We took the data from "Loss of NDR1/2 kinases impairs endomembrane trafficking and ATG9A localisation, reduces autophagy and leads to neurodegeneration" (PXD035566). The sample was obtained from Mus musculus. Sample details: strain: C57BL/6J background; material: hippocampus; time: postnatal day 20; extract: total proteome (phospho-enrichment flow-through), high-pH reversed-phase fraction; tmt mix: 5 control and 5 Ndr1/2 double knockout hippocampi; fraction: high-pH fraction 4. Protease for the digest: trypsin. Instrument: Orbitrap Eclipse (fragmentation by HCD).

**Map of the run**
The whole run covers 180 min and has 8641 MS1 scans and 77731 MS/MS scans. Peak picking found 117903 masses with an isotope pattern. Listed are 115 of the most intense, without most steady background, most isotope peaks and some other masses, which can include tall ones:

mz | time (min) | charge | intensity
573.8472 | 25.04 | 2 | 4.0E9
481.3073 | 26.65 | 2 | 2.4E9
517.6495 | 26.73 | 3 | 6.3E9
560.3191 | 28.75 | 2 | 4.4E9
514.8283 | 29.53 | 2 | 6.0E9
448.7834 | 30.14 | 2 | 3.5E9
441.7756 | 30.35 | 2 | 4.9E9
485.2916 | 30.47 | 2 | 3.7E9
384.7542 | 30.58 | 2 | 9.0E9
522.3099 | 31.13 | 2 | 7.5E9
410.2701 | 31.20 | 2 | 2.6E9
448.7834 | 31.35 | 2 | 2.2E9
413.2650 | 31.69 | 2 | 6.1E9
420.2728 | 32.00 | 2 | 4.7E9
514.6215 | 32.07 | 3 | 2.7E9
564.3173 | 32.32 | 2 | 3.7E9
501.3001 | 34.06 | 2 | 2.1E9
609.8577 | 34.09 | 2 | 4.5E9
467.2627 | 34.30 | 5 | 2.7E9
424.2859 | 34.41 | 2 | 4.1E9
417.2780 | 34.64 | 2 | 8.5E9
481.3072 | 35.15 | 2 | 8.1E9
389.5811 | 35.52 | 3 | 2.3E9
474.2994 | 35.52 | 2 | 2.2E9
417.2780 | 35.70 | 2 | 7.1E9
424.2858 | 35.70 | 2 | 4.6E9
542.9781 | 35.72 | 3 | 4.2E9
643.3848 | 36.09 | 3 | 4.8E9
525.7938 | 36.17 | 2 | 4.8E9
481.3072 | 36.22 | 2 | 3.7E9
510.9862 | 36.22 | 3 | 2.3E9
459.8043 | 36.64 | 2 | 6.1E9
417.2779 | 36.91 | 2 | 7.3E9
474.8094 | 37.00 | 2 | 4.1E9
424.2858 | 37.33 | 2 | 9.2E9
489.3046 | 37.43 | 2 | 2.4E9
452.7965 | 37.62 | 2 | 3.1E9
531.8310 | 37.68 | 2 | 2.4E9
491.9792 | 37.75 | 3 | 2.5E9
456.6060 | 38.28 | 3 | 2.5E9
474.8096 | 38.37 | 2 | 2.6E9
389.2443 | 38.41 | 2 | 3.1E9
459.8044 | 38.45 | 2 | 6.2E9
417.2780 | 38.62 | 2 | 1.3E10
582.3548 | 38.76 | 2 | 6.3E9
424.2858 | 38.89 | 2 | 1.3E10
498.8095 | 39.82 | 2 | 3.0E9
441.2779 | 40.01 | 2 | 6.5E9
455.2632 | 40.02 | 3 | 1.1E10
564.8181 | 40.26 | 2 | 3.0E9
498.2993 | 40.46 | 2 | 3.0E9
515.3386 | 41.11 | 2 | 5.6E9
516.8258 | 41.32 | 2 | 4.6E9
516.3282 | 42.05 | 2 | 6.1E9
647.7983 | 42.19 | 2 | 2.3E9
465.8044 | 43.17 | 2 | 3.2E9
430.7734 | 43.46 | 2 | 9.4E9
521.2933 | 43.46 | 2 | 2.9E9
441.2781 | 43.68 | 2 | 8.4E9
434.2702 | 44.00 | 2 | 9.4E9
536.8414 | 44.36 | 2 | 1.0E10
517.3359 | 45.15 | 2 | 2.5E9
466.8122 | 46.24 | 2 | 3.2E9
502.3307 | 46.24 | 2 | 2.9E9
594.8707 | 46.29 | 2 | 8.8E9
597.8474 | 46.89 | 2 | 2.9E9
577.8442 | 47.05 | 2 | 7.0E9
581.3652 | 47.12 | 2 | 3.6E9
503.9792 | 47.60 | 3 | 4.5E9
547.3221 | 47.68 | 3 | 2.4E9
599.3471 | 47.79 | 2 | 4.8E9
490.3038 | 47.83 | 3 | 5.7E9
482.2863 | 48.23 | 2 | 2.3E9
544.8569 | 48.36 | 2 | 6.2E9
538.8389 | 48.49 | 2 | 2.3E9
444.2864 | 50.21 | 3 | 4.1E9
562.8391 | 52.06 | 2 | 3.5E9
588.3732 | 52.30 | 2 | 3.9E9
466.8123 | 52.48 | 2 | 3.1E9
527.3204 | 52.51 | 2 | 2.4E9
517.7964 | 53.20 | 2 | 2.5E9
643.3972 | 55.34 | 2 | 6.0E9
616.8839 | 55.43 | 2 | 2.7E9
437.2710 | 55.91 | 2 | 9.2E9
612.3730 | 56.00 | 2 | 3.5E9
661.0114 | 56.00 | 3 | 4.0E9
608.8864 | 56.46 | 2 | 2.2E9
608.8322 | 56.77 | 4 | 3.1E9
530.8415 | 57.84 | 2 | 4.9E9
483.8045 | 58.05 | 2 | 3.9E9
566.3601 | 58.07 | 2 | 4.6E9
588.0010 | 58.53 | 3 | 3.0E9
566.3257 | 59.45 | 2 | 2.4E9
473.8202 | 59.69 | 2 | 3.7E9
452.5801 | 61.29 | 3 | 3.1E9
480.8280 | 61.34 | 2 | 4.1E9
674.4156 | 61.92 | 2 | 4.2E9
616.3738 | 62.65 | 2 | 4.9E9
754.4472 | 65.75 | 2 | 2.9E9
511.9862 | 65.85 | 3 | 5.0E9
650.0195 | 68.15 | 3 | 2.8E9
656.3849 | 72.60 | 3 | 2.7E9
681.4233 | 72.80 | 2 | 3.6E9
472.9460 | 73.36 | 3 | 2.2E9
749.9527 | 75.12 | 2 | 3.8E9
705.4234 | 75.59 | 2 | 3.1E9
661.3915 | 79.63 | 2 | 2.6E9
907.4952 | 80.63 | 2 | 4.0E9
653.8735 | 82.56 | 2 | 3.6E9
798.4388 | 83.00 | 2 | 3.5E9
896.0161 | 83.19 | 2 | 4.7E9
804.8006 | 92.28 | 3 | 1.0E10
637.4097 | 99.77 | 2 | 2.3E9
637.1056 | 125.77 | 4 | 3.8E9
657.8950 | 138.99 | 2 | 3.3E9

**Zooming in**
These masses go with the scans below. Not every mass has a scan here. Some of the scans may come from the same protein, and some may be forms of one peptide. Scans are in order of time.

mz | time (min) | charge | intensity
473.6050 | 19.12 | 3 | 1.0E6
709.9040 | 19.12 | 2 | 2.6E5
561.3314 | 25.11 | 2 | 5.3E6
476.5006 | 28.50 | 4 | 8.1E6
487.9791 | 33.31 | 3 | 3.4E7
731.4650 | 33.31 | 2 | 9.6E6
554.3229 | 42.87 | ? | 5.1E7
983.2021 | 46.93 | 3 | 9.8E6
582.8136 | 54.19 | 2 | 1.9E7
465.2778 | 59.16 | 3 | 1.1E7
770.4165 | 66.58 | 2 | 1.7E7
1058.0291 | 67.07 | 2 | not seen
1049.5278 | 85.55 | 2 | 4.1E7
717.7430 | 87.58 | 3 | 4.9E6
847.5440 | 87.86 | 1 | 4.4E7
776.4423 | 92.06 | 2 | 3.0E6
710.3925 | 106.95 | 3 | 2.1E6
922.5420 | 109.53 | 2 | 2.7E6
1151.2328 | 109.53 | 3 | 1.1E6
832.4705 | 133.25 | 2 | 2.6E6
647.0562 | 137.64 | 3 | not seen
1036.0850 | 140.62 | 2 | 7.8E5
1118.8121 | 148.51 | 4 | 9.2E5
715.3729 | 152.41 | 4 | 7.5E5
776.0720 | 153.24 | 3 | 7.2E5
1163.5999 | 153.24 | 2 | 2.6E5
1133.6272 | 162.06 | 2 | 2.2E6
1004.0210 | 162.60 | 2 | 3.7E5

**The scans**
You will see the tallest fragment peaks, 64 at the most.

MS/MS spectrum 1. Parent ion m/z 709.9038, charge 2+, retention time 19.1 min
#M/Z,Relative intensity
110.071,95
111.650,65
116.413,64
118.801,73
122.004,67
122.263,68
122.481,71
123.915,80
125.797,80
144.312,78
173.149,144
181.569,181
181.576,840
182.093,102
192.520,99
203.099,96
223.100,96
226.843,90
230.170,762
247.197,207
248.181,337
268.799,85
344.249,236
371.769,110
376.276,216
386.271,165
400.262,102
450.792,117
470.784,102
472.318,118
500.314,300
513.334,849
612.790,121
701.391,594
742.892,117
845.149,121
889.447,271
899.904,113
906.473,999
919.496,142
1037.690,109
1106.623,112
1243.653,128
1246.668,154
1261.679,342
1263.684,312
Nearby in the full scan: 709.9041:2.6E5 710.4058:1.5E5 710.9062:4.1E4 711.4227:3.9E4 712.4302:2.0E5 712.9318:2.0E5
Explained peaks: 376.276 [y1 +K[+229.1629]]; 513.334 [y2 +H]; 919.496 [y6]; 386.271 [b1 +[+229.1629]-R]; 500.314 [b2 +N]; 906.473 [b6]; 889.447 [b6-NH3]; 472.318 [a2]; 701.391 [precursor-NH3²⁺]; 110.071 [Imm-H]; 230.170 [cleaved tag]
Suggested sequence: [+229.1629]-RNPHGDHK[+229.1629], 85%; or something else, 15%
Protein: 5'-3' exoribonuclease 1 (Xrn1, P97789)

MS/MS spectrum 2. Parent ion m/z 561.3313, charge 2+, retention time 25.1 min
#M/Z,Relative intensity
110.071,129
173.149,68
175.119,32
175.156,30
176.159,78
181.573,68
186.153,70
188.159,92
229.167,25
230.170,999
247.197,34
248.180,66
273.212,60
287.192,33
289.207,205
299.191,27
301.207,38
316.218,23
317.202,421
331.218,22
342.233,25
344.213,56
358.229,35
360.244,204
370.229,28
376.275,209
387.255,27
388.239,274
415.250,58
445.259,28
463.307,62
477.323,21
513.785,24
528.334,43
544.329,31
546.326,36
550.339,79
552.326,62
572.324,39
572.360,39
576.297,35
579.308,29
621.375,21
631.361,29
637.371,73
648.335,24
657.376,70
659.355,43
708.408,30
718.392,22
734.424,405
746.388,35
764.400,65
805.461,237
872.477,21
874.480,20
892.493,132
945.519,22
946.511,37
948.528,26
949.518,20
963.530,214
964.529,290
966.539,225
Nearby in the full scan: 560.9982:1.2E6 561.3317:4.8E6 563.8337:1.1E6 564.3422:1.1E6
Explained peaks: 376.275 [y1 +K[+229.1629]]; 463.307 [y2 +S]; 550.339 [y3 +S]; 637.371 [y4 +S]; 734.424 [y5 +P]; 805.461 [y6 +A]; 317.202 [b1 +[+229.1629]-S]; 388.239 [b2 +A]; 572.324 [b4 +PS]; 659.355 [b5 +S]; 746.388 [b6 +S]; 370.229 [b2-H2O]; 289.207 [a1]; 360.244 [a2]; 544.329 [a4]; 631.361 [a5]; 718.392 [a6]; 552.326 [precursor-H2O²⁺]; 230.170 [cleaved tag]
Suggested sequence: [+229.1629]-SAPSSSK[+229.1629], 99%
Protein: 5'-3' exoribonuclease 1 (Xrn1, P97789) (or a close relative)

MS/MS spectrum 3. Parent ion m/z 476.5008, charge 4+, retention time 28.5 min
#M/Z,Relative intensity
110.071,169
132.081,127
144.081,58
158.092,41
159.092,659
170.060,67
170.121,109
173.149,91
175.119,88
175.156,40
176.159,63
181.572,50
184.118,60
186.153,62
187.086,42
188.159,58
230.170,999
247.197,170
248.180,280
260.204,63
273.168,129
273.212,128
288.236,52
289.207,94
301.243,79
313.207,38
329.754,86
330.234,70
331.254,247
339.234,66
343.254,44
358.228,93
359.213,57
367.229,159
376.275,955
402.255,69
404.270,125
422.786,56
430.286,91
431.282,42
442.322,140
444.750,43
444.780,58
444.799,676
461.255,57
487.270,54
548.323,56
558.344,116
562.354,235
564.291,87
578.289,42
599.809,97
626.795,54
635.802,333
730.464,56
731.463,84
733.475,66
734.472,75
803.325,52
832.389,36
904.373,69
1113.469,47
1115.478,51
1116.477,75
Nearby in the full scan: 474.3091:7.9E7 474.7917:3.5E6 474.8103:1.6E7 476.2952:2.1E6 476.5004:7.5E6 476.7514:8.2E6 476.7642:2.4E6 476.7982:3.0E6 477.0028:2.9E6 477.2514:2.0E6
Explained peaks: 376.275 [y1 +K[+229.1629]]; 562.354 [y2 +W]; 367.229 [b1 +[+229.1629]-H]; 184.118 [b1²⁺]; 578.289 [b10²⁺]; 635.802 [b11²⁺ +D]; 273.168 [y2-NH3²⁺]; 626.795 [b11-H2O²⁺]; 339.234 [a1]; 110.071 [Imm-H]; 159.092 [Imm-W]; 230.170 [cleaved tag]
Suggested sequence: [+229.1629]-HTGGGRESGSDAWK[+229.1629], 90%
Protein: Alpha-aminoadipic semialdehyde dehydrogenase (Aldh7a1, Q9DBF1)

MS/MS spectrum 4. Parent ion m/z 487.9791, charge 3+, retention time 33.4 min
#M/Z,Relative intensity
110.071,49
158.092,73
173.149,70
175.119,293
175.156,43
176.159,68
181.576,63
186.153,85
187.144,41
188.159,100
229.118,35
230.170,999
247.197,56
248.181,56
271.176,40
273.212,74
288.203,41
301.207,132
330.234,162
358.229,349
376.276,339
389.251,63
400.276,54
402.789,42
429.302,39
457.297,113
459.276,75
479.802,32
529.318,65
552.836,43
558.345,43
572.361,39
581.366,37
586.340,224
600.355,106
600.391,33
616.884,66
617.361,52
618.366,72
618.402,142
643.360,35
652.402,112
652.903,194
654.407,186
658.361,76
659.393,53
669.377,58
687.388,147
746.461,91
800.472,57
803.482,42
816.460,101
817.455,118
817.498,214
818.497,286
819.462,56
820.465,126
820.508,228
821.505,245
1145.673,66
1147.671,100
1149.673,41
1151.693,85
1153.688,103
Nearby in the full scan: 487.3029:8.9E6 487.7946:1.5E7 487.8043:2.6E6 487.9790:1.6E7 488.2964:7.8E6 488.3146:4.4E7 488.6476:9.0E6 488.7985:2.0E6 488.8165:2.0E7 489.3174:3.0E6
Explained peaks: 376.276 [y1 +K[+229.1629]]; 402.789 [y3²⁺ +AK[+229.1629]]; 581.366 [y6²⁺ +VEE]; 301.207 [b1 +[+229.1629]-A]; 400.276 [b2 +V]; 529.318 [b3 +E]; 658.361 [b4 +E]; 572.361 [y6-H2O²⁺]; 273.212 [a1]; 230.170 [cleaved tag]
Suggested sequence: [+229.1629]-AVEEAK[+229.1629]K[+229.1629], 90%
Protein: Alpha-aminoadipic semialdehyde dehydrogenase (Aldh7a1, Q9DBF1)

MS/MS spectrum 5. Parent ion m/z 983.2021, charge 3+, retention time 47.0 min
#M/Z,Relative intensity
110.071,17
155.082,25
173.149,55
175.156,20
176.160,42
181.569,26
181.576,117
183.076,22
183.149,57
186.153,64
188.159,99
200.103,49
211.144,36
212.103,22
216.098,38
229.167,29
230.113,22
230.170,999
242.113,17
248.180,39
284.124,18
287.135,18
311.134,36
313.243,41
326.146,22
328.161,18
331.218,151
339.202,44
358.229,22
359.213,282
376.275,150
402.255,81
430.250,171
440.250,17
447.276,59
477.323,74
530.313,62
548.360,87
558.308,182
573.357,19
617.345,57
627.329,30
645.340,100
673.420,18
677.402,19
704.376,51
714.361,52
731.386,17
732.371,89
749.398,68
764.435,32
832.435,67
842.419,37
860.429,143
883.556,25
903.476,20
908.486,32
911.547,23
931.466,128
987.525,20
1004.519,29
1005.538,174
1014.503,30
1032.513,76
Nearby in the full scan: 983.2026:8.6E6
Explained peaks: 376.275 [y1 +K[+229.1629]]; 477.323 [y2 +T]; 548.360 [y3 +A]; 677.402 [y4 +E]; 339.202 [y4²⁺]; 764.435 [y5 +S]; 908.486 [y7 +GS]; 1005.538 [y8 +P]; 359.213 [b1 +[+229.1629]-E]; 430.250 [b2 +A]; 558.308 [b3 +Q]; 645.340 [b4 +S]; 732.371 [b5 +S]; 860.429 [b6 +Q]; 931.466 [b7 +A]; 1032.513 [b8 +T]; 987.525 [y8-H2O]; 627.329 [b4-H2O]; 714.361 [b5-H2O]; 842.419 [b6-H2O]; 1014.503 [b8-H2O]; 331.218 [a1]; 402.255 [a2]; 530.313 [a3]; 617.345 [a4]; 704.376 [a5]; 832.435 [a6]; 903.476 [a7]; 1004.519 [a8]; 155.082 [internal PG]; 183.149 [internal PL-CO]; 200.103 [internal AQ]; 211.144 [internal PL]; 212.103 [internal QT-H2O]; 216.098 [internal QS]; 230.113 [internal QT]; 242.113 [internal PGS]; 287.135 [internal AQS]; 440.250 [internal TPLQ]; 573.357 [internal TNK[+229.1629]]; 911.547 [internal PLQTNK[+229.1629]]; 230.170 [cleaved tag]
Suggested sequence: [+229.1629]-EAQSSQATPLQTNK[+229.1629]PGSSEATK[+229.1629], 99%
Protein: 5'-3' exoribonuclease 1 (Xrn1, P97789)

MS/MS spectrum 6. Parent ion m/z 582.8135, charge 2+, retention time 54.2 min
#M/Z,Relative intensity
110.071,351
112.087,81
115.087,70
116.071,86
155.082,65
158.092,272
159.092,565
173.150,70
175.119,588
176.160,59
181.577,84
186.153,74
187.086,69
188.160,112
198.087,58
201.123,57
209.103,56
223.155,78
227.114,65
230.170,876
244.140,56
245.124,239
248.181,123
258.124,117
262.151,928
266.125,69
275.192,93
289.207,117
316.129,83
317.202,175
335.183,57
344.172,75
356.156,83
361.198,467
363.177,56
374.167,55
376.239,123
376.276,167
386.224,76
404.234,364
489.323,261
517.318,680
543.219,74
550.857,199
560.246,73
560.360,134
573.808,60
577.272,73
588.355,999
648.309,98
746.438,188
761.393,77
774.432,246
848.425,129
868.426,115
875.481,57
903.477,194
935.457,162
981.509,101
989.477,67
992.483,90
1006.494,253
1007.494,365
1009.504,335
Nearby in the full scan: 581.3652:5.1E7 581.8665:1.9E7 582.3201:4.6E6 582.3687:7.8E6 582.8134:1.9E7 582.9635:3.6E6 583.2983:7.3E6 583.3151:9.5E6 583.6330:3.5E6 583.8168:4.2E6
Explained peaks: 175.119 [y1 +R]; 262.151 [y2 +S]; 577.272 [y4 +WE]; 648.309 [y5 +A]; 761.393 [y6 +L]; 848.425 [y7 +S]; 317.202 [b1 +[+229.1629]-S]; 404.234 [b2 +S]; 517.318 [b3 +L]; 588.355 [b4 +A]; 774.432 [b5 +W]; 903.477 [b6 +E]; 158.092 [y1-NH3]; 244.140 [y2-H2O]; 245.124 [y2-NH3]; 374.167 [y3-NH3]; 560.246 [y4-NH3]; 386.224 [b2-H2O]; 289.207 [a1]; 376.239 [a2]; 489.323 [a3]; 560.360 [a4]; 746.438 [a5]; 875.481 [a6]; 573.808 [precursor-H2O²⁺]; 201.123 [internal SL]; 258.124 [internal AW]; 316.129 [internal WE]; 112.087 [Imm-R-NH3]; 159.092 [Imm-W]; 230.170 [cleaved tag]
Suggested sequence: [+229.1629]-SSLAWESR, 99%
Protein: Chondroitin sulfate proteoglycan 5 (Cspg5, Q71M36)

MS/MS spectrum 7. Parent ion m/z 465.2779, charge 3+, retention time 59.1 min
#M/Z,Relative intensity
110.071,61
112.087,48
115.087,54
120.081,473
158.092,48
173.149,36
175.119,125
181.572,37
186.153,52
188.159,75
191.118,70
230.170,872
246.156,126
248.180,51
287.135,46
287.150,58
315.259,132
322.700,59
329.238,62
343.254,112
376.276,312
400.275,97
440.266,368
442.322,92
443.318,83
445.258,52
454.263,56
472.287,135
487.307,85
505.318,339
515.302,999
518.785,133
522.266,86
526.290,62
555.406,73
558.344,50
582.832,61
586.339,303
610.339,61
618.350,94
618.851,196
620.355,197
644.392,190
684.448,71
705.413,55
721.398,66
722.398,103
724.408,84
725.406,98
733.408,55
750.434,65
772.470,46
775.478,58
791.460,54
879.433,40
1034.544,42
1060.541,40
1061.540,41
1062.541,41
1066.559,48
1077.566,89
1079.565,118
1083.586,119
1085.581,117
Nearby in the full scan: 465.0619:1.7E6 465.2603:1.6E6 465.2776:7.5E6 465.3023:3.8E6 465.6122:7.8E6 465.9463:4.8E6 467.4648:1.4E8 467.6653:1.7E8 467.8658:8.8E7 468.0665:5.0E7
Explained peaks: 376.276 [y1 +K[+229.1629]]; 505.318 [y2 +E]; 440.266 [y5²⁺ +AFR]; 526.290 [y7²⁺ +GD]; 343.254 [b1 +[+229.1629]-I]; 400.275 [b2 +G]; 515.302 [b3 +D]; 586.339 [b4 +A]; 733.408 [b5 +F]; 445.258 [b6²⁺ +R]; 644.392 [y3-NH3]; 322.700 [y3-NH3²⁺]; 791.460 [y4-NH3]; 1034.544 [y7-NH3]; 315.259 [a1]; 487.307 [a3]; 558.344 [a4]; 705.413 [a5]; 112.087 [Imm-R-NH3]; 120.081 [Imm-F]; 230.170 [cleaved tag]
Suggested sequence: [+229.1629]-IGDAFREK[+229.1629], 99%
Protein: Alpha-aminoadipic semialdehyde dehydrogenase (Aldh7a1, Q9DBF1)

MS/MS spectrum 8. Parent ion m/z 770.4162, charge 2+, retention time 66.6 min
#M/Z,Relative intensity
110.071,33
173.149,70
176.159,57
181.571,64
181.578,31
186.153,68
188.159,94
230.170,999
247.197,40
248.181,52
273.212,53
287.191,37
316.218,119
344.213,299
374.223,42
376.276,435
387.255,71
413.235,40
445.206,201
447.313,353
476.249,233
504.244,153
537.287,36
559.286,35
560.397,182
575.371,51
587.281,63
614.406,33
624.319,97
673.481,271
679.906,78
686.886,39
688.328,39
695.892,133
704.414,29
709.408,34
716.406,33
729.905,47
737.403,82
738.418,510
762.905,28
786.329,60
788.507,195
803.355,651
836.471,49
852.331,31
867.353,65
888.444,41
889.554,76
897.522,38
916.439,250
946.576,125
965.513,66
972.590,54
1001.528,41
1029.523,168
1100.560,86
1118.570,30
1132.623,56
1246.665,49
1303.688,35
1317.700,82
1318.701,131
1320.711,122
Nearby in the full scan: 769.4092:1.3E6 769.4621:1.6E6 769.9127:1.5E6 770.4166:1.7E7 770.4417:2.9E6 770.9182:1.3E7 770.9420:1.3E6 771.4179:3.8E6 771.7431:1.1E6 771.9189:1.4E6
Explained peaks: 376.276 [y1 +K[+229.1629]]; 447.313 [y2 +A]; 560.397 [y3 +L]; 673.481 [y4 +L]; 788.507 [y5 +D]; 889.554 [y6 +T]; 344.213 [b1 +[+229.1629]-N]; 504.244 [b2 +C[+57.0215]]; 867.353 [b5 +M[+15.9949]TD]; 972.590 [y7-CH4SO]; 1132.623 [y8-CH4SO]; 587.281 [b3-CH4SO]; 688.328 [b4-CH4SO]; 803.355 [b5-CH4SO]; 916.439 [b6-CH4SO]; 1029.523 [b7-CH4SO]; 1100.560 [b8-CH4SO]; 316.218 [a1]; 476.249 [a2]; 738.418 [precursor-CH4SO²⁺]; 230.170 [cleaved tag]
Suggested sequence: [+229.1629]-NC[+57.0215]M[+15.9949]TDLLAK[+229.1629], 99%
Protein: Receptor expression-enhancing protein (Reep5, G3X8R0)
Another precursor seems to contribute: [+229.1629]-GSYSLVEAQK[+229.1629], charge 2, m/z 770.44; its peaks: 374.223 [b2]; 537.287 [b3]; 575.371 [y3]; 624.319 [b4]; 704.414 [y4]; 737.403 [b5]; 836.471 [b6]; 965.513 [b7]

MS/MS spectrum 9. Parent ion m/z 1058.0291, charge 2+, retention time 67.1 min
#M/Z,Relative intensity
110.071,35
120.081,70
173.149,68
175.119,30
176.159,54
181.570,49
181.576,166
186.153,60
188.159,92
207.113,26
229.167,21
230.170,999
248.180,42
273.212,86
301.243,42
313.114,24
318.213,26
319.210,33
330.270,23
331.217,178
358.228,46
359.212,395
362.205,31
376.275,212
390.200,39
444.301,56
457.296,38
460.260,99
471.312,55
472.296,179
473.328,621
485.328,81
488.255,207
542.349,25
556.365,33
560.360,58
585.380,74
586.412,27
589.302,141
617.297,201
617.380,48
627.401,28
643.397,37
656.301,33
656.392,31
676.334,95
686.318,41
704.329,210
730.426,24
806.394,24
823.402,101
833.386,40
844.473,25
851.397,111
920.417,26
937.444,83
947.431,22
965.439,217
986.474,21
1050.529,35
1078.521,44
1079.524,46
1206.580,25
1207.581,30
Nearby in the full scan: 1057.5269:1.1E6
Explained peaks: 376.275 [y1 +K[+229.1629]]; 473.328 [y2 +P]; 560.360 [y3 +S]; 359.212 [b1 +[+229.1629]-E]; 488.255 [b2 +E]; 617.297 [b3 +E]; 704.329 [b4 +S]; 851.397 [b5 +F]; 965.439 [b6 +N]; 1078.521 [b7 +I]; 1206.580 [b8 +Q]; 542.349 [y3-H2O]; 643.397 [y4-CH4SO]; 730.426 [y5-CH4SO]; 844.473 [y6-CH4SO]; 686.318 [b4-H2O]; 833.386 [b5-H2O]; 947.431 [b6-H2O]; 331.217 [a1]; 460.260 [a2]; 589.302 [a3]; 676.334 [a4]; 823.402 [a5]; 937.444 [a6]; 1050.529 [a7]; 120.081 [Imm-F]; 230.170 [cleaved tag]; 1079.524 [b7 13C]; 1207.581 [b8 13C]
Suggested sequence: [+229.1629]-EEESFNIQNSM[+15.9949]SPK[+229.1629] selected as M+1, 99%
Protein: Chondroitin sulfate proteoglycan 5 (Cspg5, Q71M36)

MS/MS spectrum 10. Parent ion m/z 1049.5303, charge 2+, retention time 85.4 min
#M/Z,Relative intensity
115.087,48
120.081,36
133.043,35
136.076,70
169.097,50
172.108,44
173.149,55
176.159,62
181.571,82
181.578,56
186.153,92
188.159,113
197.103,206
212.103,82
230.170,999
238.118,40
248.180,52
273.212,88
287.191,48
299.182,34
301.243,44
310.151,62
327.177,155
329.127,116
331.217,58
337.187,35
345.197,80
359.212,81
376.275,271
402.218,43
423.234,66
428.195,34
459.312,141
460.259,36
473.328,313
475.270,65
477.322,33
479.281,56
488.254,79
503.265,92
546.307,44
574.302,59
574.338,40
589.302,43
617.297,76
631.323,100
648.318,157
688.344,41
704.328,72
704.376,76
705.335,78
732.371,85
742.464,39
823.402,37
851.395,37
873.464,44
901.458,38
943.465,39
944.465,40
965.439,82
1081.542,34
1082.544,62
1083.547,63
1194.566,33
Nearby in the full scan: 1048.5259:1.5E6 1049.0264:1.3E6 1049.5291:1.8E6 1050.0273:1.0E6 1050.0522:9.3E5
Explained peaks: 376.275 [y1 +K[+229.1629]]; 473.328 [y2 +P]; 359.212 [b1 +[+229.1629]-E]; 488.254 [b2 +E]; 617.297 [b3 +E]; 704.328 [b4 +S]; 851.395 [b5 +F]; 965.439 [b6 +N]; 732.371 [y11-H2O²⁺]; 331.217 [a1]; 460.259 [a2]; 589.302 [a3]; 823.402 [a5]; 120.081 [Imm-F]; 230.170 [cleaved tag]
Suggested sequence: [+229.1629]-EEESFNIQNSMSPK[+229.1629], 99%
Protein: Chondroitin sulfate proteoglycan 5 (Cspg5, Q71M36)

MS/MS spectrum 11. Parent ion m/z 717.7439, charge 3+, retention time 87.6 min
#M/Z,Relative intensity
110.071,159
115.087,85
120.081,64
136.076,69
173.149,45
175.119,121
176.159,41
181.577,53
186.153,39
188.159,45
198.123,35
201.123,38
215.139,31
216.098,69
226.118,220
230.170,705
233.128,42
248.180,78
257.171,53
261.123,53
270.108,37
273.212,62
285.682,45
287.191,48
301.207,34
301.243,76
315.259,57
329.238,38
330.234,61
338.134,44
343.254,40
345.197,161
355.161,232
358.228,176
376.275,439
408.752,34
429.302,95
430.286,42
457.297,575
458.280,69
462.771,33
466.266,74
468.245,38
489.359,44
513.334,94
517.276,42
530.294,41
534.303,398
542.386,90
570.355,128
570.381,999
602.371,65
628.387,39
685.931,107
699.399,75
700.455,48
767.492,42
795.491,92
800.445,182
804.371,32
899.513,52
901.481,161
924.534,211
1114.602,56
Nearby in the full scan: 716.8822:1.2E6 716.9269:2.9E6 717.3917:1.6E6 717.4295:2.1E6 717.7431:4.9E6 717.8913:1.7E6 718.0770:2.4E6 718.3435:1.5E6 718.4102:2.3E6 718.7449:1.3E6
Explained peaks: 376.275 [y1 +K[+229.1629]]; 513.334 [y2 +H]; 257.171 [y2²⁺]; 570.355 [y3 +G]; 285.682 [y3²⁺]; 699.399 [y4 +E]; 800.445 [y5 +T]; 899.513 [y6 +V]; 1114.602 [y8 +SQ]; 287.191 [b1 +[+229.1629]-G]; 358.228 [b2 +A]; 457.297 [b3 +V]; 570.381 [b4 +L]; 795.491 [b6 +PQ]; 924.534 [b7 +E]; 330.234 [a2]; 429.302 [a3]; 542.386 [a4]; 767.492 [a6]; 198.123 [internal PQ-CO]; 201.123 [internal IS]; 216.098 [internal SQ]; 226.118 [internal PQ]; 355.161 [internal PQE]; 468.245 [internal LPQE]; 110.071 [Imm-H]; 230.170 [cleaved tag]
Suggested sequence: [+229.1629]-GAVLPQEISQVTEGHK[+229.1629], 99%
Protein: 5'-3' exoribonuclease 1 (Xrn1, P97789)

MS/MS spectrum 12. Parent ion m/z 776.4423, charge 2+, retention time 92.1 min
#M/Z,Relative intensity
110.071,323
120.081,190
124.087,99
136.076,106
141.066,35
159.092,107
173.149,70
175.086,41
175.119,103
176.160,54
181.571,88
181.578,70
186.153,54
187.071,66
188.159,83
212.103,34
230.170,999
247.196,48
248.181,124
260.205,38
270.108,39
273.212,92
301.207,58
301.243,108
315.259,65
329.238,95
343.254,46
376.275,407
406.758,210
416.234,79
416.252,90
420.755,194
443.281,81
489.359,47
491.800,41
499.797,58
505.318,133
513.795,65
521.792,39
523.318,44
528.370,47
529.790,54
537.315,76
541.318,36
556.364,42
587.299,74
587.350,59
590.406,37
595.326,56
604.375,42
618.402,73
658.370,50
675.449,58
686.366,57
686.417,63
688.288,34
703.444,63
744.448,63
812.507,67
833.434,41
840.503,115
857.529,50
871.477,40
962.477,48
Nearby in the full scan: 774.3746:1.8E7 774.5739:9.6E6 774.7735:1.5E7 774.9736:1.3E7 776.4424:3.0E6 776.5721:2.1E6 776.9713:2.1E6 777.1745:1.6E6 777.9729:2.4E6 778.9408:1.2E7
Explained peaks: 376.275 [y1 +K[+229.1629]]; 489.359 [y2 +I]; 590.406 [y3 +T]; 301.207 [b1 +[+229.1629]-A]; 416.234 [b2 +D]; 587.299 [b4 +GN]; 686.366 [b5 +V]; 833.434 [b6 +F]; 962.477 [b7 +E]; 273.212 [a1]; 658.370 [a5]; 120.081 [Imm-F]; 230.170 [cleaved tag]
Suggested sequence: [+229.1629]-ADGNVFETIK[+229.1629], 99%
Protein: WD repeat domain 17 (Wdr17, E9Q271)

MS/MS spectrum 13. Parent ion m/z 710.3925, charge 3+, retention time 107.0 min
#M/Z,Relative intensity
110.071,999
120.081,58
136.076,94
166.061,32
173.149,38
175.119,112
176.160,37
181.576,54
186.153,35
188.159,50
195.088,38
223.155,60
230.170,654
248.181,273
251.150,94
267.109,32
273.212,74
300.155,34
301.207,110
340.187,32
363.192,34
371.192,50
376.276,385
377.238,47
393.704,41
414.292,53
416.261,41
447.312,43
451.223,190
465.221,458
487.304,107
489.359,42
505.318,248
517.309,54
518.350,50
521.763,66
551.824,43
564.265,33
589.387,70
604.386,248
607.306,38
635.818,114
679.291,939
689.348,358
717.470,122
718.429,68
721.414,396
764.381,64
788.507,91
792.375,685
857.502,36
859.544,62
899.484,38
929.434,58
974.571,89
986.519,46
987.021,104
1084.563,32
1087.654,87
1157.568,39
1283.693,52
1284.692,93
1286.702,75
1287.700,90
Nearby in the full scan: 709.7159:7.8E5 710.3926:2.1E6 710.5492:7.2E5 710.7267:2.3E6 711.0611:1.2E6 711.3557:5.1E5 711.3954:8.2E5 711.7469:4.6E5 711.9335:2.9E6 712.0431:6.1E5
Explained peaks: 376.276 [y1 +K[+229.1629]]; 505.318 [y2 +E]; 604.386 [y3 +V]; 717.470 [y4 +I]; 788.507 [y5 +A]; 859.544 [y6 +A]; 974.571 [y7 +D]; 1087.654 [y8 +L]; 564.265 [b3 +[+229.1629]-SSC[+57.0215]]; 679.291 [b4 +D]; 792.375 [b5 +L]; 929.434 [b6 +H]; 465.221 [b6²⁺]; 521.763 [b7²⁺ +I]; 635.818 [b9²⁺ +LD]; 487.304 [y2-H2O]; 764.381 [a5]; 223.155 [internal LH-CO]; 251.150 [internal LH]; 300.155 [internal LDA]; 371.192 [internal LDAA]; 110.071 [Imm-H]; 230.170 [cleaved tag]
Suggested sequence: [+229.1629]-SSC[+57.0215]DLHILDAAIVEK[+229.1629], 99%
Protein: 5'-3' exoribonuclease 1 (Xrn1, P97789)
Another precursor seems to contribute: [+229.1629]-ALC[+57.0215]DPLEEVREAAAK[+229.1629], charge 3, m/z 710.73; its peaks: 414.292 [b2]; 447.312 [y2]; 518.350 [y3]; 589.387 [y4]; 689.348 [b4]; 718.429 [y5]; 899.484 [b6]; 1157.568 [b8]

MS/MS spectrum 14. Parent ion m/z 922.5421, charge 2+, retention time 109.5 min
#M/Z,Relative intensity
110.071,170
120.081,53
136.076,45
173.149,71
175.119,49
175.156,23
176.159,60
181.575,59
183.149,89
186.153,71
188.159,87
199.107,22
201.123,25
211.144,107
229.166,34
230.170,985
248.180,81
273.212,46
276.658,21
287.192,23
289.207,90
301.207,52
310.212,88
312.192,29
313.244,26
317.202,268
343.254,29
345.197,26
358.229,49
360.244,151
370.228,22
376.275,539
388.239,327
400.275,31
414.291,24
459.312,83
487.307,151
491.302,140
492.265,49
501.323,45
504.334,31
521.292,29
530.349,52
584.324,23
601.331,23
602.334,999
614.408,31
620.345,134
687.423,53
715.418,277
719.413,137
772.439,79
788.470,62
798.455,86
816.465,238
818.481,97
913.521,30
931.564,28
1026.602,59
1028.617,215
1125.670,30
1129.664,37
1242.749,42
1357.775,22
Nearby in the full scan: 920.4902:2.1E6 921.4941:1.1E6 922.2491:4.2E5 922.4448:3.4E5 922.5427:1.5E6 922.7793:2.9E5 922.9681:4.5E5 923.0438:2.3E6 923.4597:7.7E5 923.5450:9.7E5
Explained peaks: 376.275 [y1 +K[+229.1629]]; 491.302 [y2 +D]; 620.345 [y3 +E]; 719.413 [y4 +V]; 818.481 [y5 +V]; 931.564 [y6 +I]; 1028.617 [y7 +P]; 1129.664 [y8 +T]; 1242.749 [y9 +L]; 1357.775 [y10 +D]; 317.202 [b1 +[+229.1629]-S]; 388.239 [b2 +A]; 487.307 [b3 +V]; 602.334 [b4 +D]; 715.418 [b5 +L]; 816.465 [b6 +T]; 913.521 [b7 +P]; 1026.602 [b8 +I]; 1125.670 [b9 +V]; 370.228 [b2-H2O]; 584.324 [b4-H2O]; 798.455 [b6-H2O]; 289.207 [a1]; 360.244 [a2]; 459.312 [a3]; 687.423 [a5]; 788.470 [a6]; 183.149 [internal PI-CO]; 199.107 [internal TP]; 211.144 [internal PI]; 310.212 [internal PIV]; 312.192 [internal LTP]; 230.170 [cleaved tag]
Suggested sequence: [+229.1629]-SAVDLTPIVVEDK[+229.1629], 99%
Protein: Chromodomain-helicase-DNA-binding protein 4 (Chd4, Q6PDQ2)

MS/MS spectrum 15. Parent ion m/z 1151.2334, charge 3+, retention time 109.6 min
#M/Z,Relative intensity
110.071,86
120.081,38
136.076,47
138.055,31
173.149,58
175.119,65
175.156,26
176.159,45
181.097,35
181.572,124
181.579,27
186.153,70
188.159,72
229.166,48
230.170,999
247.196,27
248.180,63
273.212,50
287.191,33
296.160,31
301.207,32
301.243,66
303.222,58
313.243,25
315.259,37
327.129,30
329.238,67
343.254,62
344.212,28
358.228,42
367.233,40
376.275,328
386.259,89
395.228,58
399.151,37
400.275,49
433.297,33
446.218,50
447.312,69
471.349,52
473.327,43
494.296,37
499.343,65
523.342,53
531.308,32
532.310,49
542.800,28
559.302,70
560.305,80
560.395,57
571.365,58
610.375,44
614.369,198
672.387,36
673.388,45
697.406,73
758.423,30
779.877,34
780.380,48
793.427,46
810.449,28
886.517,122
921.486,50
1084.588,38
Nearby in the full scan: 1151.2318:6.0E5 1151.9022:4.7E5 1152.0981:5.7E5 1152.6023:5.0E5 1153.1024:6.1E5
Explained peaks: 376.275 [y1 +K[+229.1629]]; 523.342 [y2 +F]; 610.375 [y3 +S]; 697.406 [y4 +S]; 343.254 [b1 +[+229.1629]-L]; 571.365 [b3 +LD]; 1084.588 [b7]; 542.800 [b7²⁺]; 779.877 [b11²⁺]; 315.259 [a1]; 120.081 [Imm-F]; 136.076 [Imm-Y]; 230.170 [cleaved tag]; 780.380 [b11²⁺ 13C]
Suggested sequence: [+229.1629]-LLDRNQDETEDTELQGM[+15.9949]NEYLSSFK[+229.1629] selected as M+2, 90%
Protein: Chromodomain-helicase-DNA-binding protein 4 (Chd4, Q6PDQ2)

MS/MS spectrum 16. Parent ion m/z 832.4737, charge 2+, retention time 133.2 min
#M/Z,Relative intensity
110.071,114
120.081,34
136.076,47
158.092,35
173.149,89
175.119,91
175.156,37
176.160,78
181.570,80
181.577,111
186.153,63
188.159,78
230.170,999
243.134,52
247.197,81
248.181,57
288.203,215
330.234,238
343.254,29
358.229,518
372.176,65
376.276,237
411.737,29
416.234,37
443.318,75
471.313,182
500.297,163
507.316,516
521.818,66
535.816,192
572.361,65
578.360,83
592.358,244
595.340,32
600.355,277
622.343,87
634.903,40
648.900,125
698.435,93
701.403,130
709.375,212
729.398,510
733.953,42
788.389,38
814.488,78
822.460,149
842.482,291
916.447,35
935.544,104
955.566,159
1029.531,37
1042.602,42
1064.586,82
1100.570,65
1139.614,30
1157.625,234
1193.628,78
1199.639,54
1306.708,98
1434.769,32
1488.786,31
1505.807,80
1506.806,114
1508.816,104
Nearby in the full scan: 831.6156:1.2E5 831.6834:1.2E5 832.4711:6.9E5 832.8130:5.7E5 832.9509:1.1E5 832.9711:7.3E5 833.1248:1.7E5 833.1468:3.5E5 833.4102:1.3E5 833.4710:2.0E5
Explained peaks: 376.276 [y1 +K[+229.1629]]; 507.316 [y2 +M]; 622.343 [y3 +D]; 709.375 [y4 +S]; 822.460 [y5 +L]; 411.737 [y5²⁺]; 935.544 [y6 +L]; 1064.586 [y7 +E]; 1193.628 [y8 +E]; 1306.708 [y9 +L]; 358.229 [b1 +[+229.1629]-Q]; 471.313 [b2 +L]; 600.355 [b3 +E]; 729.398 [b4 +E]; 842.482 [b5 +L]; 955.566 [b6 +L]; 1042.602 [b7 +S]; 1157.625 [b8 +D]; 1139.614 [b8-H2O]; 330.234 [a1]; 443.318 [a2]; 572.361 [a3]; 701.403 [a4]; 814.488 [a5]; 243.134 [internal LE]; 372.176 [internal LEE]; 230.170 [cleaved tag]
Suggested sequence: [+229.1629]-QLEELLSDMK[+229.1629], 99%
Protein: Chromodomain-helicase-DNA-binding protein 4 (Chd4, Q6PDQ2) (or a close relative)
Another precursor seems to contribute: [+229.1629]-GEK[+229.1629]PEALIVALQAANEDLR, charge 3, m/z 832.48; its peaks: 175.119 [y1]; 288.203 [y2]; 416.234 [b2]; 788.389 [y7]; 916.447 [y8]; 1029.531 [y9]; 1100.570 [y10]; 1199.639 [y11]

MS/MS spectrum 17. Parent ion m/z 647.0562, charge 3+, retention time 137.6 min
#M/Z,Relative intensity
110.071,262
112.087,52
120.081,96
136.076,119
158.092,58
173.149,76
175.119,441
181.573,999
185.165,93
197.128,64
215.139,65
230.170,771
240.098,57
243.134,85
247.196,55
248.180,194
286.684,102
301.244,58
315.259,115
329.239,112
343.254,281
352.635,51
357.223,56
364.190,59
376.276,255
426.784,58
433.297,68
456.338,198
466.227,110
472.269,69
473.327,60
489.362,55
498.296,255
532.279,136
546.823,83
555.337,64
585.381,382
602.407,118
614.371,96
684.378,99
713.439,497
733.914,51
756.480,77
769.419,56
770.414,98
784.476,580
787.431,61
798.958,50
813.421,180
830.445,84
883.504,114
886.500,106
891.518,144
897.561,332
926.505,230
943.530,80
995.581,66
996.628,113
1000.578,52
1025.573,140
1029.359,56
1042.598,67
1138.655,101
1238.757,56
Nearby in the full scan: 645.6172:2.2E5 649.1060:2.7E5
Explained peaks: 175.119 [y1 +R]; 286.684 [y4²⁺ +QLR]; 830.445 [y6 +EE]; 943.530 [y7 +I]; 472.269 [y7²⁺]; 1042.598 [y8 +V]; 798.958 [y13²⁺]; 343.254 [b1 +[+229.1629]-L]; 456.338 [b2 +L]; 585.381 [b3 +E]; 713.439 [b4 +Q]; 784.476 [b5 +A]; 897.561 [b6 +L]; 996.628 [b7 +V]; 1238.757 [b9 +IE]; 158.092 [y1-NH3]; 555.337 [y4-NH3]; 684.378 [y5-NH3]; 813.421 [y6-NH3]; 926.505 [y7-NH3]; 1025.573 [y8-NH3]; 1138.655 [y9-NH3]; 315.259 [a1]; 756.480 [a5]; 215.139 [internal LE-CO]; 243.134 [internal LE]; 112.087 [Imm-R-NH3]; 230.170 [cleaved tag]
Suggested sequence: [+229.1629]-LLEQALVIEEQLRR, 99%
Protein: Chromodomain-helicase-DNA-binding protein 4 (Chd4, Q6PDQ2) (or a close relative)

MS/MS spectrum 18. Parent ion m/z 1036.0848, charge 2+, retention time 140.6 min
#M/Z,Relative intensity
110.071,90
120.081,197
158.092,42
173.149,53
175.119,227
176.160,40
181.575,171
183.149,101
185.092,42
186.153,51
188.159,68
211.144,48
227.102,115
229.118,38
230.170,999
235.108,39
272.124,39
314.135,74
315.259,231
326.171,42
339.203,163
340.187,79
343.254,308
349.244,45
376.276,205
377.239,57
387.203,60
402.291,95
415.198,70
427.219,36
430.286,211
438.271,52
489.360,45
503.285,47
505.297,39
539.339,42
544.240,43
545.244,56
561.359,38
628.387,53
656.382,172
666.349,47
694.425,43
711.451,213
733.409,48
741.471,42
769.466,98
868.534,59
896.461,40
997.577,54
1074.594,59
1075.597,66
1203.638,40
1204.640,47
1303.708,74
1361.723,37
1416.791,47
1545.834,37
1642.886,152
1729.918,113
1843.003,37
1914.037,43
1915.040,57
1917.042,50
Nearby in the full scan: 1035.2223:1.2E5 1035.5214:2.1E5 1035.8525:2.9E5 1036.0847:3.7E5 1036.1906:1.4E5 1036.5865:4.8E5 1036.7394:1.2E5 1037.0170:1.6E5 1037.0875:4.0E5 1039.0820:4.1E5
Explained peaks: 175.119 [y1 +R]; 711.451 [y6]; 1074.594 [y9 +FSE]; 1203.638 [y10 +E]; 343.254 [b1 +[+229.1629]-L]; 430.286 [b2 +S]; 656.382 [b4 +PE]; 769.466 [b5 +I]; 868.534 [b6 +V]; 997.577 [b7 +E]; 158.092 [y1-NH3]; 694.425 [y6-NH3]; 315.259 [a1]; 402.291 [a2]; 628.387 [a4]; 741.471 [a5]; 314.135 [internal SPE]; 339.203 [internal PLQ]; 340.187 [internal PEI]; 427.219 [internal SPEI]; 438.271 [internal PLQV]; 120.081 [Imm-F]; 230.170 [cleaved tag]; 1075.597 [y9 13C]; 1204.640 [y10 13C]
Suggested sequence: [+229.1629]-LSPEIVEFSEPLQVVR, 99%
Protein: Transmembrane prolyl 4-hydroxylase (P4htm, Q8BG58)

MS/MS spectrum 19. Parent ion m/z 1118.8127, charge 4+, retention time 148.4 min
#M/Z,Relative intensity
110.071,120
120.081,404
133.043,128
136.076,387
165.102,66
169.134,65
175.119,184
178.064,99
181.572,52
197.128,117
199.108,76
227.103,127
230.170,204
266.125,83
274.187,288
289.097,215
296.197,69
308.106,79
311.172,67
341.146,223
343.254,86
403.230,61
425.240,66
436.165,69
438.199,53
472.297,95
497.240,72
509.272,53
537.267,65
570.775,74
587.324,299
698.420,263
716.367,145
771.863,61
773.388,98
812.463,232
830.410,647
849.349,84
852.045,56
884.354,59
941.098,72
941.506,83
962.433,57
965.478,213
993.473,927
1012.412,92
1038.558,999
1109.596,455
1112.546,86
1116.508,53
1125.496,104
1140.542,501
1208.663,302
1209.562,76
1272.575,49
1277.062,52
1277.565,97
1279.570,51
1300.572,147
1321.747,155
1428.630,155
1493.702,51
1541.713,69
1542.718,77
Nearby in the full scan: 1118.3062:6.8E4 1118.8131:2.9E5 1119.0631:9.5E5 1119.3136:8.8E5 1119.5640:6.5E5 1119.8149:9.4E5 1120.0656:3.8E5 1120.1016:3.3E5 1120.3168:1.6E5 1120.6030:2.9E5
Explained peaks: 175.119 [y1 +R]; 274.187 [y2 +V]; 403.230 [y3 +E]; 698.420 [y6 +PVV]; 812.463 [y7 +N]; 941.506 [y8 +E]; 1038.558 [y9 +P]; 1109.596 [y10 +A]; 1208.663 [y11 +V]; 1321.747 [y12 +L]; 343.254 [b1 +[+229.1629]-L]; 472.297 [b2 +E]; 587.324 [b3 +D]; 716.367 [b4 +E]; 773.388 [b5 +G]; 830.410 [b6 +G]; 993.473 [b7 +Y]; 1140.542 [b8 +F]; 1300.572 [b9 +C[+57.0215]]; 1428.630 [b10 +Q]; 1541.713 [b11 +L]; 1277.062 [b19²⁺]; 965.478 [a7]; 1112.546 [a8]; 1272.575 [a9]; 169.134 [internal PV-CO]; 197.128 [internal PV]; 199.108 [internal PE-CO]; 227.103 [internal PE]; 266.125 [internal HQ]; 289.097 [internal C[+57.0215]Q]; 296.197 [internal PVV]; 308.106 [internal FC[+57.0215]]; 311.172 [internal NPV]; 341.146 [internal PEN]; 425.240 [internal PVVE]; 436.165 [internal FC[+57.0215]Q]; 438.199 [internal PENP]; 537.267 [internal PENPV]; 110.071 [Imm-H]; 120.081 [Imm-F]; 133.043 [Imm-C(cam)]; 136.076 [Imm-Y]; 230.170 [cleaved tag]; 1277.565 [b19²⁺ 13C]; 1542.718 [b11 13C]
Suggested sequence: [+229.1629]-LEDEGGYFC[+57.0215]QLYTEDTHHQIATLTVLVAPENPVVEVR, 99%
Protein: Cell adhesion molecule 4 (Cadm4, Q8R464)

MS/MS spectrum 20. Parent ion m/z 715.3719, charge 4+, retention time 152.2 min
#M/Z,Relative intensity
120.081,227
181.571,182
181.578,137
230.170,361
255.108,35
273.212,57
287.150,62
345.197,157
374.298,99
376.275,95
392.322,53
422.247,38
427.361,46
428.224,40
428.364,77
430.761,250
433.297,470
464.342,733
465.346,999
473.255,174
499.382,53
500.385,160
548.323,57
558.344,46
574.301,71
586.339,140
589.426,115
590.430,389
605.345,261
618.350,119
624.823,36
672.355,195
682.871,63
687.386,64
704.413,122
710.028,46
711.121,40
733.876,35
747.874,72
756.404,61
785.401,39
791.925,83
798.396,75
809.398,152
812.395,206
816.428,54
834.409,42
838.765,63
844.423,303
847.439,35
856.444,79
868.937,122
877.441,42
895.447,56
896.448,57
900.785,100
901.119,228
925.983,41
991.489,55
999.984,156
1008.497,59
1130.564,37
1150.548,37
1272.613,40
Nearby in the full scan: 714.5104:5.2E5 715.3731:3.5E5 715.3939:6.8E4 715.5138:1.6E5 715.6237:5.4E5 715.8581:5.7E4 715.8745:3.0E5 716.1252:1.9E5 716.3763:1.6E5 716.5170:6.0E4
Explained peaks: 376.275 [y1 +K[+229.1629]]; 433.297 [y2 +G]; 548.323 [y3 +D]; 605.345 [y4 +G]; 704.413 [y5 +V]; 430.761 [y6²⁺ +R]; 618.350 [y9²⁺ +LFD]; 682.871 [y10²⁺ +E]; 756.404 [y11²⁺ +F]; 791.925 [y12²⁺ +A]; 856.444 [y13²⁺ +E]; 672.355 [y15³⁺ +FR]; 838.765 [y19³⁺]; 345.197 [b1 +[+229.1629]-D]; 473.255 [b2 +Q]; 586.339 [b3 +L]; 844.423 [b5 +EE]; 991.489 [b6 +F]; 574.301 [b7²⁺ +R]; 747.874 [b10²⁺ +EAF]; 812.395 [b11²⁺ +E]; 868.937 [b12²⁺ +L]; 999.984 [b14²⁺ +FD]; 809.398 [b18³⁺]; 687.386 [y5-NH3]; 422.247 [y6-NH3²⁺]; 847.439 [y13-H2O²⁺]; 925.983 [y14-NH3²⁺]; 1130.564 [b7-NH3]; 558.344 [a3]; 816.428 [a5]; 711.121 [precursor-NH3⁴⁺]; 428.224 [internal DRVG]; 120.081 [Imm-F]; 230.170 [cleaved tag]
Suggested sequence: [+229.1629]-DQLEEFREAFELFDRVGDGK[+229.1629], 99%
Protein: Myosin light chain 6B (Myl6b, Q8CI43)

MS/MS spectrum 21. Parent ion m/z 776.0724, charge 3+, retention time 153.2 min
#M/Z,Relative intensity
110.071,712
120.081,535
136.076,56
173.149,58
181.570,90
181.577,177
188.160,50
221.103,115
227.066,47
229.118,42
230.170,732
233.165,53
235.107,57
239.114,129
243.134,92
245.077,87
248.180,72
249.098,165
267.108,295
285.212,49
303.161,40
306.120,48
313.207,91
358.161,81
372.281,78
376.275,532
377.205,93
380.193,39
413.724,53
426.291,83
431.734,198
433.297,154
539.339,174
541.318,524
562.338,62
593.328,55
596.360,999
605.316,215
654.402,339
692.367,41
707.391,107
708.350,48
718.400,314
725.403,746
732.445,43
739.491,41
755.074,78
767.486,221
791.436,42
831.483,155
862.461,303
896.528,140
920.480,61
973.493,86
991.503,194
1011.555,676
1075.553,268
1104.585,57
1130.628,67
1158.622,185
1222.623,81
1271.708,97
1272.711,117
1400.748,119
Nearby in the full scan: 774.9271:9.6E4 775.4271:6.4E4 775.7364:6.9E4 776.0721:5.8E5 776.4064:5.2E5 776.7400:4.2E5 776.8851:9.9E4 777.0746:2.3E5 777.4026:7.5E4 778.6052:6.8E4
Explained peaks: 376.275 [y1 +K[+229.1629]]; 539.339 [y2 +Y]; 596.360 [y3 +G]; 725.403 [y4 +E]; 862.461 [y5 +H]; 431.734 [y5²⁺]; 991.503 [y6 +E]; 1104.585 [y7 +L]; 377.205 [b1 +[+229.1629]-M[+15.9949]]; 605.316 [b3 +LD]; 718.400 [b4 +L]; 831.483 [b5 +L]; 1075.553 [b7 +ED]; 1222.623 [b8 +F]; 707.391 [y4-H2O]; 973.493 [y6-H2O]; 426.291 [b2-CH4SO]; 541.318 [b3-CH4SO]; 654.402 [b4-CH4SO]; 767.486 [b5-CH4SO]; 896.528 [b6-CH4SO]; 1011.555 [b7-CH4SO]; 1158.622 [b8-CH4SO]; 1271.708 [b9-CH4SO]; 1400.748 [b10-CH4SO]; 227.066 [internal ED-H2O]; 229.118 [internal LD]; 239.114 [internal EH-CO]; 243.134 [internal LE]; 245.077 [internal ED]; 249.098 [internal EH-H2O]; 267.108 [internal EH]; 358.161 [internal LED]; 380.193 [internal LEH]; 110.071 [Imm-H]; 120.081 [Imm-F]; 136.076 [Imm-Y]; 230.170 [cleaved tag]; 1272.711 [b9-CH4SO 13C]
Suggested sequence: [+229.1629]-M[+15.9949]LDLLEDFLEHEGYK[+229.1629], 99%
Protein: Chromodomain-helicase-DNA-binding protein 4 (Chd4, Q6PDQ2)

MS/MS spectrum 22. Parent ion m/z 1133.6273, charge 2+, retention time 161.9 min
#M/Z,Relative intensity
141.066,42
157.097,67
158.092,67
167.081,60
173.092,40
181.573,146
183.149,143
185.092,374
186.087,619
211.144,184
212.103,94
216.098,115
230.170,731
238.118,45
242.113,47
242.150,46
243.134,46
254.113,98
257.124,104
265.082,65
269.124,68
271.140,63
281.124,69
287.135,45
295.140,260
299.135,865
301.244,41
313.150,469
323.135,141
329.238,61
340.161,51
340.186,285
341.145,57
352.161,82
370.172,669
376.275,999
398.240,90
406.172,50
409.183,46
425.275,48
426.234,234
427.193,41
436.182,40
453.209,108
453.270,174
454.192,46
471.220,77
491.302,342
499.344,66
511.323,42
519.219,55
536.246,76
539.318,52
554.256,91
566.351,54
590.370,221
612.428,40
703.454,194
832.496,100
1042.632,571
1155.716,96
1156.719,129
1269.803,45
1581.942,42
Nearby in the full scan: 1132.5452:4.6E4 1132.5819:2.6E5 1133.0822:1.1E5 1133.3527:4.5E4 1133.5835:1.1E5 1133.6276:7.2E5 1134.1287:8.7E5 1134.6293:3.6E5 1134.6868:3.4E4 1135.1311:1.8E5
Explained peaks: 376.275 [y1 +K[+229.1629]]; 491.302 [y2 +D]; 590.370 [y3 +V]; 703.454 [y4 +L]; 832.496 [y5 +E]; 1042.632 [y7 +PL]; 1155.716 [y8 +L]; 185.092 [b2 +[+42.0106]-AA]; 299.135 [b3 +N]; 370.172 [b4 +A]; 471.220 [b5 +T]; 167.081 [b2-H2O]; 281.124 [b3-H2O]; 352.161 [b4-H2O]; 453.209 [b5-H2O]; 454.192 [b5-NH3]; 554.256 [b6-H2O]; 157.097 [a2]; 271.140 [a3]; 158.092 [internal AN-CO]; 173.092 [internal AT]; 183.149 [internal LP-CO]; 186.087 [internal AN]; 211.144 [internal LP]; 212.103 [internal NP]; 216.098 [internal TN]; 242.150 [internal QL]; 243.134 [internal LE]; 257.124 [internal ANA]; 269.124 [internal NAT-H2O]; 287.135 [internal NAT]; 295.140 [internal TNP-H2O]; 313.150 [internal TNP]; 340.186 [internal PLE]; 426.234 [internal PSQL]; 427.193 [internal NPSQ]; 453.270 [internal LPLE]; 539.318 [internal PSQLL]; 230.170 [cleaved tag]; 1156.719 [y8 13C]
Suggested sequence: [+42.0106]-AANATTNPSQLLPLELVDK[+229.1629], 99%
Protein: U6 snRNA-associated Sm-like protein LSm5 (Lsm5, P62322)

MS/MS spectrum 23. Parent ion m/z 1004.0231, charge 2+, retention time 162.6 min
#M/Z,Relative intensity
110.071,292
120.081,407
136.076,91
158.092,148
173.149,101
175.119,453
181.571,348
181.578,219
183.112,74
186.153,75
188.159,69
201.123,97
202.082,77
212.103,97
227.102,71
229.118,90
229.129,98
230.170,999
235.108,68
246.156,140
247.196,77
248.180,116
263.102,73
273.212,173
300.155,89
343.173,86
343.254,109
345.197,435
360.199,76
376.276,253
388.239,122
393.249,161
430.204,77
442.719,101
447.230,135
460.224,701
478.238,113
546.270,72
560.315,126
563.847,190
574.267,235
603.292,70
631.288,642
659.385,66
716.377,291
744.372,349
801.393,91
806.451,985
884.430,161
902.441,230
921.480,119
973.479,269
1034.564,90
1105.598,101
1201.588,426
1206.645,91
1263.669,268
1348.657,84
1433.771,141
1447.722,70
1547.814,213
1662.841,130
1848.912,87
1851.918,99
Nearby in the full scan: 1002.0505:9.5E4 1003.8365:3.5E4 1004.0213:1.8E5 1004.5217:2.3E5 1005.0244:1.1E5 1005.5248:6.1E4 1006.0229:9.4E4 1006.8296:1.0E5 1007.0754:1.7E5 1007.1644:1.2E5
Explained peaks: 175.119 [y1 +R]; 246.156 [y2 +A]; 360.199 [y3 +N]; 447.230 [y4 +S]; 560.315 [y5 +L]; 659.385 [y6 +V]; 806.451 [y7 +F]; 921.480 [y8 +D]; 1034.564 [y9 +I]; 1105.598 [y10 +A]; 1206.645 [y11 +T]; 1263.669 [y12 +G]; 1433.771 [y14 +GI]; 1547.814 [y15 +N]; 1662.841 [y16 +D]; 345.197 [b1 +[+229.1629]-D]; 460.224 [b2 +D]; 574.267 [b3 +N]; 631.288 [b4 +G]; 744.372 [b5 +I]; 801.393 [b6 +G]; 902.441 [b7 +T]; 973.479 [b8 +A]; 1201.588 [b10 +ID]; 1348.657 [b11 +F]; 1447.722 [b12 +V]; 158.092 [y1-NH3]; 229.129 [y2-NH3]; 343.173 [y3-NH3]; 430.204 [y4-NH3]; 884.430 [b7-H2O]; 546.270 [a3]; 603.292 [a4]; 716.377 [a5]; 183.112 [internal LS-H2O]; 201.123 [internal LS]; 202.082 [internal SN]; 229.118 [internal ID]; 235.108 [internal DF-CO]; 263.102 [internal DF]; 300.155 [internal AID]; 120.081 [Imm-F]; 230.170 [cleaved tag]
Suggested sequence: [+229.1629]-DDNGIGTAIDFVLSNAR, 99%
Protein: Mitochondrial dynamics protein MID51 (Mief1, Q8BGV8)

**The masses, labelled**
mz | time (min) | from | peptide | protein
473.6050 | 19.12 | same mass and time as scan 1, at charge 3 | [+229.1629]-RNPHGDHK[+229.1629] | Xrn1
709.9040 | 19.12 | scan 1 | [+229.1629]-RNPHGDHK[+229.1629] | Xrn1
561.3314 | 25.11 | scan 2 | [+229.1629]-SAPSSSK[+229.1629] | Xrn1 (or a close relative)
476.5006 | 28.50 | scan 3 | [+229.1629]-HTGGGRESGSDAWK[+229.1629] | Aldh7a1
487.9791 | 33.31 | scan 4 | [+229.1629]-AVEEAK[+229.1629]K[+229.1629] | Aldh7a1
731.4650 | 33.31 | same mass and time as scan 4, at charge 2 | [+229.1629]-AVEEAK[+229.1629]K[+229.1629] | Aldh7a1
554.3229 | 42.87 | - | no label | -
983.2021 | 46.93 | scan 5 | [+229.1629]-EAQSSQATPLQTNK[+229.1629]PGSSEATK[+229.1629] | Xrn1
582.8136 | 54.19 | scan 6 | [+229.1629]-SSLAWESR | Cspg5
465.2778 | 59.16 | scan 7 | [+229.1629]-IGDAFREK[+229.1629] | Aldh7a1
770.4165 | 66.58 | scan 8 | [+229.1629]-NC[+57.0215]M[+15.9949]TDLLAK[+229.1629] | Reep5
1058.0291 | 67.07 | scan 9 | [+229.1629]-EEESFNIQNSM[+15.9949]SPK[+229.1629] selected as M+1 | Cspg5
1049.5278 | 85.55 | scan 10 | [+229.1629]-EEESFNIQNSMSPK[+229.1629] | Cspg5
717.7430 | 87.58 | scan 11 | [+229.1629]-GAVLPQEISQVTEGHK[+229.1629] | Xrn1
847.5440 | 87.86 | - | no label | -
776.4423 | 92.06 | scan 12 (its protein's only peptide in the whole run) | [+229.1629]-ADGNVFETIK[+229.1629] | Wdr17 (rests on one peptide)
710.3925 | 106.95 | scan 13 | [+229.1629]-SSC[+57.0215]DLHILDAAIVEK[+229.1629] | Xrn1
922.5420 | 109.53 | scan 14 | [+229.1629]-SAVDLTPIVVEDK[+229.1629] | Chd4
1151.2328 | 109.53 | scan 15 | [+229.1629]-LLDRNQDETEDTELQGM[+15.9949]NEYLSSFK[+229.1629] selected as M+2 | Chd4
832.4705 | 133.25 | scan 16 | [+229.1629]-QLEELLSDMK[+229.1629] | Chd4 (or a close relative)
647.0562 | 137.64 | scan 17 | [+229.1629]-LLEQALVIEEQLRR | Chd4 (or a close relative)
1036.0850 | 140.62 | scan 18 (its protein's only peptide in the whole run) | [+229.1629]-LSPEIVEFSEPLQVVR | P4htm (rests on one peptide)
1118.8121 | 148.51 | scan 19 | [+229.1629]-LEDEGGYFC[+57.0215]QLYTEDTHHQIATLTVLVAPENPVVEVR | Cadm4
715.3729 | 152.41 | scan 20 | [+229.1629]-DQLEEFREAFELFDRVGDGK[+229.1629] | Myl6b
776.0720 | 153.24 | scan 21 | [+229.1629]-M[+15.9949]LDLLEDFLEHEGYK[+229.1629] | Chd4
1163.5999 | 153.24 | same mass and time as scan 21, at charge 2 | [+229.1629]-M[+15.9949]LDLLEDFLEHEGYK[+229.1629] | Chd4
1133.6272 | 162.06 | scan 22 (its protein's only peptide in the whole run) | [+42.0106]-AANATTNPSQLLPLELVDK[+229.1629] | Lsm5 (rests on one peptide)
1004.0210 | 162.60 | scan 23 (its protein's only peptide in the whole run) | [+229.1629]-DDNGIGTAIDFVLSNAR | Mief1 (rests on one peptide)

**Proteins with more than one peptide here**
- Scans 1, 2, 5, 11 and 13: 5 peptides of 5'-3' exoribonuclease 1 (Xrn1, P97789). These scans cover residues 943-950, 1045-1059, 1254-1269, 1637-1658 and 1696-1702 of its 1719 residues. 1 of the peptides could also come from a close relative.
- Scans 3, 4 and 7: 3 peptides of Alpha-aminoadipic semialdehyde dehydrogenase (Aldh7a1, Q9DBF1). These scans cover residues 117-124, 384-390 and 501-514 of its 539 residues.
- Scans 6, 9 and 10: 2 peptides of Chondroitin sulfate proteoglycan 5 (Cspg5, Q71M36). These scans cover residues 48-55 and 532-545 of its 566 residues.
- Scans 14, 15, 16, 17 and 21: 5 peptides of Chromodomain-helicase-DNA-binding protein 4 (Chd4, Q6PDQ2). These scans cover residues 1071-1085, 1250-1274, 1651-1663, 1791-1804 and 1859-1868 of its 1915 residues. 2 of the peptides could also come from a close relative.